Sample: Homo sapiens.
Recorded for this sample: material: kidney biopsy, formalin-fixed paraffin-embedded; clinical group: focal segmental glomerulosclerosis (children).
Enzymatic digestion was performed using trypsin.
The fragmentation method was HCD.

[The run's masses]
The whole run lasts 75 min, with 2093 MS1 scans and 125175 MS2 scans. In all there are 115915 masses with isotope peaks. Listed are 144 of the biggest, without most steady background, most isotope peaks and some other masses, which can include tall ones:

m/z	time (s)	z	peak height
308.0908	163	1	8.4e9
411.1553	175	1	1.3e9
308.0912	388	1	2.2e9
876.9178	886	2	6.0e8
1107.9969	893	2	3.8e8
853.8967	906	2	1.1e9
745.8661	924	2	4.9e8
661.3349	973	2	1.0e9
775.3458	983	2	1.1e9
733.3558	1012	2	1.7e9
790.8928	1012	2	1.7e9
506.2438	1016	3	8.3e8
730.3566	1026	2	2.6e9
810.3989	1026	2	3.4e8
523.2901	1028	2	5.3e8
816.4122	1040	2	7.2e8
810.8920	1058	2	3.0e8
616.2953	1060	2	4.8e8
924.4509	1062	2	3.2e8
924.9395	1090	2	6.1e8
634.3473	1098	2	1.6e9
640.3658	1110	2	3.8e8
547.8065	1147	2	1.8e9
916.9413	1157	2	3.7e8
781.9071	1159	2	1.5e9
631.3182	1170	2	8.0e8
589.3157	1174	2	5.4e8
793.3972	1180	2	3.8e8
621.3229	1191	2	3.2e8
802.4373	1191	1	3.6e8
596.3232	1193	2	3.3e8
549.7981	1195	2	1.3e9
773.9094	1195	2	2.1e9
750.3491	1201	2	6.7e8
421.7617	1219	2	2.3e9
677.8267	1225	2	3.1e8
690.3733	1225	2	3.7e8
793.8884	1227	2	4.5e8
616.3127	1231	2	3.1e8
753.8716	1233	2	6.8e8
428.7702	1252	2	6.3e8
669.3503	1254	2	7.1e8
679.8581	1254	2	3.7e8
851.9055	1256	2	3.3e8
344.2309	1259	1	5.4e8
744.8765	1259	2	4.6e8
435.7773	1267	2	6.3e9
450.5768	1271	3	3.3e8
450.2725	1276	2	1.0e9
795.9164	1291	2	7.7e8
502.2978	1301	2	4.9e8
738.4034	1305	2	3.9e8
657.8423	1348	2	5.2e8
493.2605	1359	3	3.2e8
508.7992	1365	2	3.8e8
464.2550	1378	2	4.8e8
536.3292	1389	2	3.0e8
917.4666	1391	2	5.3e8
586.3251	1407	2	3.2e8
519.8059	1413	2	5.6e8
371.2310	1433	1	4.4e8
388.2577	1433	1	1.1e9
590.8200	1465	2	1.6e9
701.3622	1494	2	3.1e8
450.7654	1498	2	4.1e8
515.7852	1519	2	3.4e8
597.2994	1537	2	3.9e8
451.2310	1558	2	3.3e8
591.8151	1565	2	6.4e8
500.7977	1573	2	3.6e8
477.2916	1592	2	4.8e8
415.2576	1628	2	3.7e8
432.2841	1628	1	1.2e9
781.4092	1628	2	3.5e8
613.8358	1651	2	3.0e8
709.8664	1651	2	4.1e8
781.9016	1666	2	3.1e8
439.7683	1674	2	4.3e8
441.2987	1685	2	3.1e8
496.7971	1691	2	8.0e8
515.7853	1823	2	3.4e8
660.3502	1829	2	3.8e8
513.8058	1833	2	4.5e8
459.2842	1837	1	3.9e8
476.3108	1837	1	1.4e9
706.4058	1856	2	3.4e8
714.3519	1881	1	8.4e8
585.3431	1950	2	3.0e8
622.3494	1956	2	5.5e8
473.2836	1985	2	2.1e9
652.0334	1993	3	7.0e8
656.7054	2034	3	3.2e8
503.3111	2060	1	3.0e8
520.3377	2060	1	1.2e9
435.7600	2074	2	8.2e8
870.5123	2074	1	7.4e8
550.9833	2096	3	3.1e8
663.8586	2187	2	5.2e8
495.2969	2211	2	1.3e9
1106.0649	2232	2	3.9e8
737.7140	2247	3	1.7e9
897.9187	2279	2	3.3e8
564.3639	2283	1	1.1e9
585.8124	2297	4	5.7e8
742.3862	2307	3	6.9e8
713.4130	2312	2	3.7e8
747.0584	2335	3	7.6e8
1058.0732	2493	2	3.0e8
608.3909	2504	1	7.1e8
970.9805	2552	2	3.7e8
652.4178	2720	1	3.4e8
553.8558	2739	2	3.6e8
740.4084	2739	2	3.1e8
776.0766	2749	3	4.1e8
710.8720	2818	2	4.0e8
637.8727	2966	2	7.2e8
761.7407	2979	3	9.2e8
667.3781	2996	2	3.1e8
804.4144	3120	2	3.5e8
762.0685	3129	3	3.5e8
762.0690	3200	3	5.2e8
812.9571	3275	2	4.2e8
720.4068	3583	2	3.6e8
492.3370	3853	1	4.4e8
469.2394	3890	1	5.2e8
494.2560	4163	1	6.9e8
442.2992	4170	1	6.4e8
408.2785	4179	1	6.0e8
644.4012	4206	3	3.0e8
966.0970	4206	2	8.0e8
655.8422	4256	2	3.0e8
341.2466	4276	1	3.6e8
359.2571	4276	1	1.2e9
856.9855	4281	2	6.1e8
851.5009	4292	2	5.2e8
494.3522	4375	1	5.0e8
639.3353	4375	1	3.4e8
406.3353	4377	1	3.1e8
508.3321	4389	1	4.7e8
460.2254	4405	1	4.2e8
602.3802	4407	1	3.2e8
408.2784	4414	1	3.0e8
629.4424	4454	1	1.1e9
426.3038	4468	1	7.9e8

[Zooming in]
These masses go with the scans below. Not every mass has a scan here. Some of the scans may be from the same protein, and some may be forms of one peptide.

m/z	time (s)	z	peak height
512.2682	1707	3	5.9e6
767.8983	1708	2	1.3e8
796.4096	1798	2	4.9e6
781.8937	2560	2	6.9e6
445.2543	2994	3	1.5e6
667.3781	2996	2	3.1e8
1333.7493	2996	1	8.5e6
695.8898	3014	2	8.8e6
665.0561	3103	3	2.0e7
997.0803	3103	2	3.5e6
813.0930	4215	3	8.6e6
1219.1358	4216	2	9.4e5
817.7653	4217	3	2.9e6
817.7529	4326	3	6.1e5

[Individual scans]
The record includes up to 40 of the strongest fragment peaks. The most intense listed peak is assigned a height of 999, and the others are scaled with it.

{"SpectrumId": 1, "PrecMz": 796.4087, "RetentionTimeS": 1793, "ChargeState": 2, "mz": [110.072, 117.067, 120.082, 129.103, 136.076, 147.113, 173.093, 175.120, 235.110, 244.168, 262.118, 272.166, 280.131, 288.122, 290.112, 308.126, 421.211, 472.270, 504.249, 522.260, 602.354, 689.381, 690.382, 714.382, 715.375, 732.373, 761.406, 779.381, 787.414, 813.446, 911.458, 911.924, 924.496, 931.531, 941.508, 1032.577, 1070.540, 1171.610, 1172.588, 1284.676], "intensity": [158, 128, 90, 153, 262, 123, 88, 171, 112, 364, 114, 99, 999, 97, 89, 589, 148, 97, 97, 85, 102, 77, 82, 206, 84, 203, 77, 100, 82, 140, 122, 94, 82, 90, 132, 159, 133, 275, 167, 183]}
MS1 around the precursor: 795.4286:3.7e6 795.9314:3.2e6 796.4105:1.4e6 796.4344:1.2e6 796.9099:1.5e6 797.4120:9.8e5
Fragment ions:
m/z 147.113: y1 +K
m/z 244.168: y2 +P
m/z 472.270: y4 +DL
m/z 714.382: y6 +NQ
m/z 813.446: y7 +V
m/z 941.508: y8 +Q
m/z 1070.540: y9 +E
m/z 1171.610: y10 +T
m/z 1284.676: y11 +L
m/z 308.126: b2 +[+57.0215]-SY
m/z 421.211: b3 +L
m/z 522.260: b4 +T
m/z 129.103: y1-18
m/z 924.496: y8-17
m/z 715.375: y12-18^2
m/z 290.112: b2-18
m/z 504.249: b4-18
m/z 117.067: a1
m/z 280.131: a2
m/z 136.076: imm. Y
Candidate: [+57.0215]-SYLTEQVNQDLPK (prob. 70%)
Protein: Phosphoenolpyruvate carboxykinase [GTP], mitochondrial (PCK2, Q16822), if the peptide is right

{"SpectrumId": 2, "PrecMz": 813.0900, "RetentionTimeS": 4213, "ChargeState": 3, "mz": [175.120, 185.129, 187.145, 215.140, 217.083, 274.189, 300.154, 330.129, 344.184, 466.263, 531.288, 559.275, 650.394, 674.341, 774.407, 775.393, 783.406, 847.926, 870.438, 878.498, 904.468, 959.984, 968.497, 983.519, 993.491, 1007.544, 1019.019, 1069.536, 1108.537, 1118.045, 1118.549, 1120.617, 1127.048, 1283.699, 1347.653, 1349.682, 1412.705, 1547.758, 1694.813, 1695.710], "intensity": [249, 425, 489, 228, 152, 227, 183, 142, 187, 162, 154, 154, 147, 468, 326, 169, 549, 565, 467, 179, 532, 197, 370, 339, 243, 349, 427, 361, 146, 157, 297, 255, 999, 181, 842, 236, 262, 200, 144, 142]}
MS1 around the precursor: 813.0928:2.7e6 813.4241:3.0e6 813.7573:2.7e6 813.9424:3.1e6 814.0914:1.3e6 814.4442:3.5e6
Fragment ions: no ion series assigned
Candidate: not identified

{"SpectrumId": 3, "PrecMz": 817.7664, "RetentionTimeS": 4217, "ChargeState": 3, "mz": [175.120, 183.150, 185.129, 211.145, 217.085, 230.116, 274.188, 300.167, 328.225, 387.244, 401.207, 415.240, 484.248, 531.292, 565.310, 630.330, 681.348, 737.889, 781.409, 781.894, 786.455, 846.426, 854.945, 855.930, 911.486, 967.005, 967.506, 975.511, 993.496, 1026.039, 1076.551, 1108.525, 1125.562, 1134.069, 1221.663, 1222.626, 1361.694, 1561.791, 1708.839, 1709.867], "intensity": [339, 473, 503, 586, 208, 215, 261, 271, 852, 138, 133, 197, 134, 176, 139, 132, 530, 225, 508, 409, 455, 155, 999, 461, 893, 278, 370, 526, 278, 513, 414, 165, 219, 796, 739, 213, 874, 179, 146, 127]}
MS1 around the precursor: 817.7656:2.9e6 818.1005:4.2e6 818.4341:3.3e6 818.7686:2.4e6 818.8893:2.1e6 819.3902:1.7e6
Fragment ions:
m/z 175.120: y1 +R
m/z 274.188: y2 +V
m/z 531.292: y4 +QE
m/z 846.426: y6 +WE
m/z 993.496: y7 +F
m/z 1108.525: y8 +D
m/z 1361.694: y10 +PK[+28.0313]
m/z 681.348: y10^2
m/z 737.889: y11^2 +L
m/z 1561.791: y12 +S
m/z 781.409: y12^2
m/z 854.945: y13^2 +F
m/z 911.486: y14^2 +L
m/z 975.511: y15^2 +Q
m/z 1026.039: y16^2 +T
m/z 1076.551: y17^2 +T
m/z 1134.069: y18^2 +D
m/z 185.129: b2 +AI
m/z 401.207: b4 +DT
m/z 967.005: y15-17^2
m/z 1125.562: y18-17^2
m/z 484.248: b5-18
m/z 183.150: int(LP-28)
m/z 211.145: int(LP)
m/z 217.085: int(DT)
m/z 230.116: int(TQ)
m/z 967.506: y15-17^2 13C
Candidate: AIDTTQLFSLPK[+28.0313]DFWEQEVR (prob. 85%)
Protein: Phosphoenolpyruvate carboxykinase [GTP], mitochondrial (PCK2, Q16822)

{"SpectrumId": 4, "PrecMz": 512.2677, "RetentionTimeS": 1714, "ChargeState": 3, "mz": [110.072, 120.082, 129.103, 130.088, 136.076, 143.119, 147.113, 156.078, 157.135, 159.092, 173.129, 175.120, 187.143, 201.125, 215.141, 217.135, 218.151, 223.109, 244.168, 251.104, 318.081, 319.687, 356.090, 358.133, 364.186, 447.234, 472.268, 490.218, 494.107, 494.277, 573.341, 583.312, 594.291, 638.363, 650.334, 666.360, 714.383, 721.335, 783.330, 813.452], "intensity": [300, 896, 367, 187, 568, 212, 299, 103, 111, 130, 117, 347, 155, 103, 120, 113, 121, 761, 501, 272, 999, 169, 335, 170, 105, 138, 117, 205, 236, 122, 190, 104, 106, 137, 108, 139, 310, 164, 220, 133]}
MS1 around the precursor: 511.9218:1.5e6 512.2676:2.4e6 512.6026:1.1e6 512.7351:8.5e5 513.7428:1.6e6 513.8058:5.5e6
Fragment ions:
m/z 147.113: y1 +K
m/z 244.168: y2 +P
m/z 472.268: y4 +DL
m/z 714.383: y6 +NQ
m/z 813.452: y7 +V
m/z 251.104: b2 +SY
m/z 364.186: b3 +L
m/z 129.103: y1-18
m/z 130.088: y1-17
m/z 583.312: y5-17
m/z 223.109: a2
m/z 136.076: imm. Y
Candidate: SYLTEQVNQDLPK (prob. 99%)
Protein: Phosphoenolpyruvate carboxykinase [GTP], mitochondrial (PCK2, Q16822)

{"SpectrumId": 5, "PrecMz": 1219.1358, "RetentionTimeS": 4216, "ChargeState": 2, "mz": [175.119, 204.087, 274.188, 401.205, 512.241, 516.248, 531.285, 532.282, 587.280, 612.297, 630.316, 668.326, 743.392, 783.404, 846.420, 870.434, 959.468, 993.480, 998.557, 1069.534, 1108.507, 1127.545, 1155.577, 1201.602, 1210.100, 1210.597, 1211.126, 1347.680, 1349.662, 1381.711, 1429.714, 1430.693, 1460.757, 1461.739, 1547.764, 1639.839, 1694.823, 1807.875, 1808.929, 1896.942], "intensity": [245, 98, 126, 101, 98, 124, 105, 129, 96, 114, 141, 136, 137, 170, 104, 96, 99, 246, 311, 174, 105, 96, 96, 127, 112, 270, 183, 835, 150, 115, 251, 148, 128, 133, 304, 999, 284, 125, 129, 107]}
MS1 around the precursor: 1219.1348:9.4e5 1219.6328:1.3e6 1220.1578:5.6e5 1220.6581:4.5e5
Against scan 3, this peptide measures about 14.02 Da lighter. Shared peaks include scan 3's b4, y1, y2, y4, y6, y7 and y8. Shifted by that mass, divided by the ion's charge: scan 3's y10 to 1347.680, y12 to 1547.764, y17^2 to 1069.534.
Fragment ions:
m/z 175.119: y1 +R
m/z 274.188: y2 +V
m/z 531.285: y4 +QE
m/z 846.420: y6 +WE
m/z 993.480: y7 +F
m/z 1108.507: y8 +D
m/z 1347.680: y10 +PK[+14.0157]
m/z 1460.757: y11 +L
m/z 1547.764: y12 +S
m/z 1694.823: y13 +F
m/z 1069.534: y17^2
m/z 401.205: b4
m/z 630.316: b6 +TQ
m/z 743.392: b7 +L
m/z 612.297: b6-18
m/z 959.468: b9-18
m/z 1210.100: parent-18^2
m/z 1210.597: parent-17^2
Candidate: AIDTTQLFSLPK[+14.0157]DFWEQEVR (prob. 85%)
Protein: Phosphoenolpyruvate carboxykinase [GTP], mitochondrial (PCK2, Q16822)

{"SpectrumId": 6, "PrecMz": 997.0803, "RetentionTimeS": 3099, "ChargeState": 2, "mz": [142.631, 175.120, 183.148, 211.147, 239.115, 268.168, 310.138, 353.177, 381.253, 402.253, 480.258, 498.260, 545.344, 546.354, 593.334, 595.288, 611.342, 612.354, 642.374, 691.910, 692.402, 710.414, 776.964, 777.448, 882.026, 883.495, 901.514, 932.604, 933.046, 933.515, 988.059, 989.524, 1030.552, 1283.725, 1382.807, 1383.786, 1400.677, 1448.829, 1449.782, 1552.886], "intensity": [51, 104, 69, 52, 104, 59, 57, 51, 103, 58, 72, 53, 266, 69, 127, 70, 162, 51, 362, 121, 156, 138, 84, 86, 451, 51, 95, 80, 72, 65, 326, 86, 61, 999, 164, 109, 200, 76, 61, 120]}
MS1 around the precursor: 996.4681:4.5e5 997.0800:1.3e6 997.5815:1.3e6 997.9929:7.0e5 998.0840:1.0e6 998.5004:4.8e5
Fragment ions:
m/z 175.120: y1 +R
m/z 545.344: y5
m/z 901.514: y9
m/z 1030.552: y10 +E
m/z 1283.725: y12 +PK[+28.0313]
m/z 642.374: y12^2
m/z 1382.807: y13 +V
m/z 691.910: y13^2
m/z 776.964: y15^2 +GL
m/z 882.026: y17^2 +PI
m/z 498.260: b5
m/z 611.342: b6 +L
m/z 710.414: b7 +V
m/z 1448.829: b14
m/z 883.495: y9-18
m/z 310.138: b3-18
m/z 593.334: b6-18
m/z 692.402: b7-18
m/z 988.059: parent-18^2
m/z 211.147: int(PI)
m/z 268.168: int(PIG)
m/z 381.253: int(PIGL)
Candidate: ETPIGLVPK[+28.0313]EGALDLSGLR (prob. 90%)
Protein: Phosphoenolpyruvate carboxykinase [GTP], mitochondrial (PCK2, Q16822)

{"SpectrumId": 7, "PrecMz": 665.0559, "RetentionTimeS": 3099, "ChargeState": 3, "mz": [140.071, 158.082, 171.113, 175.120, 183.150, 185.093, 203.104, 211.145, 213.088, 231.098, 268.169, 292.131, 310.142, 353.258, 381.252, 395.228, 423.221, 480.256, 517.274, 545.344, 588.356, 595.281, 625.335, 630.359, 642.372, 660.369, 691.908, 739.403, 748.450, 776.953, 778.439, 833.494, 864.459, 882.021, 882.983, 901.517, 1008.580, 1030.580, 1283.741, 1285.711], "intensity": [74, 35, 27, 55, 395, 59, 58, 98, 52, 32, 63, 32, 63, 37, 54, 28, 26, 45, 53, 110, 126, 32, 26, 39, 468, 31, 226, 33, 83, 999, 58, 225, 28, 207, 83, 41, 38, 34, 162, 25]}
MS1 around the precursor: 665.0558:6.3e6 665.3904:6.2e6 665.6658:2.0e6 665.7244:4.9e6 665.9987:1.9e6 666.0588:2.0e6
Same neutral mass as scan 6, at another charge and at about the same time. Recurring here: that scan's y1, y5, y9, y12, y12^2, y13^2, y15^2 and y17^2.
Fragment ions:
m/z 175.120: y1 +R
m/z 545.344: y5
m/z 660.369: y6 +D
m/z 901.517: y9 +GAL
m/z 1283.741: y12 +PK[+28.0313]E
m/z 642.372: y12^2
m/z 691.908: y13^2 +V
m/z 748.450: y14^2 +L
m/z 776.953: y15^2 +G
m/z 833.494: y16^2 +I
m/z 882.021: y17^2 +P
m/z 588.356: y17^3
m/z 231.098: b2 +ET
m/z 213.088: b2-18
m/z 310.142: b3-18
m/z 423.221: b4-18
m/z 203.104: a2
m/z 171.113: int(IG)
m/z 183.150: int(PI-28)
m/z 211.145: int(PI)
m/z 268.169: int(PIG)
m/z 353.258: int(VPK[+28.0313])
m/z 381.252: int(PIGL)
Candidate: ETPIGLVPK[+28.0313]EGALDLSGLR (prob. 85%)
Protein: Phosphoenolpyruvate carboxykinase [GTP], mitochondrial (PCK2, Q16822)

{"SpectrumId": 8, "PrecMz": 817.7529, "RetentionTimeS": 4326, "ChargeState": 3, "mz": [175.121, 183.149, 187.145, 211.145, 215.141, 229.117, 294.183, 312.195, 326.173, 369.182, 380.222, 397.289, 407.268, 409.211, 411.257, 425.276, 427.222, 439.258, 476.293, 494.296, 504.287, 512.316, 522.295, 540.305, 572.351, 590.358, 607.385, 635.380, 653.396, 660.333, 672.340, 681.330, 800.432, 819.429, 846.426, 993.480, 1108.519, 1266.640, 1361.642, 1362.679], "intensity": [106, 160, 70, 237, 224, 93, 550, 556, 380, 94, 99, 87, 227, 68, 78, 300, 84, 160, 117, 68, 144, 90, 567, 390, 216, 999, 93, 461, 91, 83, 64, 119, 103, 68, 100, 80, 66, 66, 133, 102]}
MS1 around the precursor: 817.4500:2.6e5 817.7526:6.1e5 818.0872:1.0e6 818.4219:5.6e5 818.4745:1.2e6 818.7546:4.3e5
Fragment ions:
m/z 175.121: y1 +R
m/z 660.333: y5
m/z 846.426: y6 +W
m/z 993.480: y7 +F
m/z 1108.519: y8 +D
m/z 1361.642: y10 +PK[+27.9949]
m/z 681.330: y10^2
Candidate: AIDTTQLFSLPK[+27.9949]DFWEQEVR (prob. 30%)
Protein: Phosphoenolpyruvate carboxykinase [GTP], mitochondrial (PCK2, Q16822), if the peptide is right

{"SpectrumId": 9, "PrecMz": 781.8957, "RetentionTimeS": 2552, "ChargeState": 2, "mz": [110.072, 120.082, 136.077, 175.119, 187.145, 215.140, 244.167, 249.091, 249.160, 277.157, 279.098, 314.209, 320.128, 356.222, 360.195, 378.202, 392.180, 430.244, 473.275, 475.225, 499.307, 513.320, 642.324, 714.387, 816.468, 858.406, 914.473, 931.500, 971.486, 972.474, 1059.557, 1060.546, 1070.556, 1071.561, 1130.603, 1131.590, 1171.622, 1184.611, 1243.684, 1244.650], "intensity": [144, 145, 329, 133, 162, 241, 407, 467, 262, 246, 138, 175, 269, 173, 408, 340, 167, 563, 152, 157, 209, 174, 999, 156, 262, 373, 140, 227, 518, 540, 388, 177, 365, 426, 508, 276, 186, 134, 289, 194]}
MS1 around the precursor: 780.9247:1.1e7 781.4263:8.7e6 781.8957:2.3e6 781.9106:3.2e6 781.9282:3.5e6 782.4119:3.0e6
Fragment ions:
m/z 244.167: y2 +PK
m/z 714.387: y6
m/z 1070.556: y9 +EQV
m/z 279.098: b2 +[+27.9949]-SY
m/z 392.180: b3 +L
m/z 475.225: b4-18
m/z 136.077: imm. Y
m/z 1071.561: y9 13C
Candidate: [+27.9949]-SYLTEQVNQDLPK (prob. 35%)
Protein: Phosphoenolpyruvate carboxykinase [GTP], mitochondrial (PCK2, Q16822), if the peptide is right

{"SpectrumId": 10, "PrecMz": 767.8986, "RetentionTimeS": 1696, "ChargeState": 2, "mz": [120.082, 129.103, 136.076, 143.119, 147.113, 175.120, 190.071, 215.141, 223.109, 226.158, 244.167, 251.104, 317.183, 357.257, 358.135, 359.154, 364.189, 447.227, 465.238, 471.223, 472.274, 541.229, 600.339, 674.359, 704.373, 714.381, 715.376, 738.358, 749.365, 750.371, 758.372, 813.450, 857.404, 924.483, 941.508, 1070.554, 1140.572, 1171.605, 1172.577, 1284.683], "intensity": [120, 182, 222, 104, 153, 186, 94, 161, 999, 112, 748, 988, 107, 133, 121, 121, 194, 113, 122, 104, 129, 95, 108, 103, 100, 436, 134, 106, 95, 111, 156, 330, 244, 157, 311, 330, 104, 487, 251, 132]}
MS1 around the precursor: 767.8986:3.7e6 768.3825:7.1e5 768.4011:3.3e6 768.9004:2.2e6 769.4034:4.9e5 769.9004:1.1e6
Same neutral mass as scan 4, at another charge and at about the same time. The peaks in common include scan 4's b2, b3, y1, y2, y4, y6 and y7.
Fragment ions:
m/z 147.113: y1 +K
m/z 244.167: y2 +P
m/z 472.274: y4 +DL
m/z 600.339: y5 +Q
m/z 714.381: y6 +N
m/z 813.450: y7 +V
m/z 941.508: y8 +Q
m/z 1070.554: y9 +E
m/z 1171.605: y10 +T
m/z 1284.683: y11 +L
m/z 251.104: b2 +SY
m/z 364.189: b3 +L
m/z 465.238: b4 +T
m/z 129.103: y1-18
m/z 226.158: y2-18
m/z 924.483: y8-17
m/z 715.376: y12-18^2
m/z 447.227: b4-18
m/z 223.109: a2
m/z 215.141: int(LT)
m/z 358.135: int(NQD)
m/z 471.223: int(EQVN)
m/z 136.076: imm. Y
Candidate: SYLTEQVNQDLPK (prob. 99%)
Protein: Phosphoenolpyruvate carboxykinase [GTP], mitochondrial (PCK2, Q16822)

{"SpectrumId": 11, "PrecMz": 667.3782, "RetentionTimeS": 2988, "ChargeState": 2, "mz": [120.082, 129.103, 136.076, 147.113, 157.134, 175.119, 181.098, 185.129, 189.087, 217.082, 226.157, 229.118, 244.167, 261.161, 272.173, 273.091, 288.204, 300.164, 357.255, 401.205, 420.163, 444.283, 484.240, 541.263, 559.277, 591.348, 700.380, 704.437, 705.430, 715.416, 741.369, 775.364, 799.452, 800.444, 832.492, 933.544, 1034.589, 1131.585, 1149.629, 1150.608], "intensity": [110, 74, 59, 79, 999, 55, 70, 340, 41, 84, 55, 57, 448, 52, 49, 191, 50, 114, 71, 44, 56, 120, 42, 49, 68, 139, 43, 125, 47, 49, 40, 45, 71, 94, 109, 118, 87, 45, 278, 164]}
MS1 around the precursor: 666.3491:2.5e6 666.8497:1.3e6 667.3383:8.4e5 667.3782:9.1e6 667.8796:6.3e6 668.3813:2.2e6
Fragment ions:
m/z 147.113: y1 +K
m/z 244.167: y2 +P
m/z 357.255: y3 +L
m/z 444.283: y4 +S
m/z 591.348: y5 +F
m/z 704.437: y6 +L
m/z 832.492: y7 +Q
m/z 933.544: y8 +T
m/z 1034.589: y9 +T
m/z 1149.629: y10 +D
m/z 185.129: b2 +AI
m/z 401.205: b4 +DT
m/z 129.103: y1-18
m/z 226.157: y2-18
m/z 484.240: b5-18
m/z 157.134: a2
m/z 189.087: int(DT-28)
m/z 217.082: int(DT)
m/z 229.118: int(ID)
m/z 261.161: int(LF)
m/z 120.082: imm. F
Candidate: AIDTTQLFSLPK (prob. 99%)
Protein: Phosphoenolpyruvate carboxykinase [GTP], mitochondrial (PCK2, Q16822)

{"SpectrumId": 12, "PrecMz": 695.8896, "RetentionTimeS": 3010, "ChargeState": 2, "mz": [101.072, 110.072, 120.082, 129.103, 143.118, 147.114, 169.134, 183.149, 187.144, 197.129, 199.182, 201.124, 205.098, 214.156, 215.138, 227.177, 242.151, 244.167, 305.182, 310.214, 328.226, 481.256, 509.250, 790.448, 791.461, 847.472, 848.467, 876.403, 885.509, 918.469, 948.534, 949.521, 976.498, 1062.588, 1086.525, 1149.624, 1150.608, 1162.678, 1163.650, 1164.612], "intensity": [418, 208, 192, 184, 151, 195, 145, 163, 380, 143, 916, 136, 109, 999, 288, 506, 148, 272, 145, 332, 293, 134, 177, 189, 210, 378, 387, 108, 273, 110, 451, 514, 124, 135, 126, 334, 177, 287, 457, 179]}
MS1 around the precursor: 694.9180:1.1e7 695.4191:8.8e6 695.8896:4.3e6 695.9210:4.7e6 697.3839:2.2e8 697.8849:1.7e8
Fragment ions: no ion series assigned
Candidate: unassigned

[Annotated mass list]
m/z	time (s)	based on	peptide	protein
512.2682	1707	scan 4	SYLTEQVNQDLPK	PCK2
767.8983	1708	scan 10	SYLTEQVNQDLPK	PCK2
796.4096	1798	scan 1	[+57.0215]-SYLTEQVNQDLPK (uncertain)	PCK2, if the peptide is right
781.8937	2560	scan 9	[+27.9949]-SYLTEQVNQDLPK (only a guess)	PCK2, if the peptide is right
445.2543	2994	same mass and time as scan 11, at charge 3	AIDTTQLFSLPK	PCK2
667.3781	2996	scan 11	AIDTTQLFSLPK	PCK2
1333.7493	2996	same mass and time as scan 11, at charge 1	AIDTTQLFSLPK	PCK2
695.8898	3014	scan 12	unlabelled	-
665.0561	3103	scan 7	ETPIGLVPK[+28.0313]EGALDLSGLR	PCK2
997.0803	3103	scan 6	ETPIGLVPK[+28.0313]EGALDLSGLR	PCK2
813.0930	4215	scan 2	unlabelled	-
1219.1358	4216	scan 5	AIDTTQLFSLPK[+14.0157]DFWEQEVR	PCK2
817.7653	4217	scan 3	AIDTTQLFSLPK[+28.0313]DFWEQEVR	PCK2
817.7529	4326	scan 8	AIDTTQLFSLPK[+27.9949]DFWEQEVR (only a guess)	PCK2, if the peptide is right

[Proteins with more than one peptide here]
- Scans 3, 4, 5, 6, 7, 10 and 11: 4 peptides of Phosphoenolpyruvate carboxykinase [GTP], mitochondrial (PCK2, Q16822). These scans cover residues 570-608 and 612-624 of its 640 residues. Scans 1, 8 and 9 may belong here too.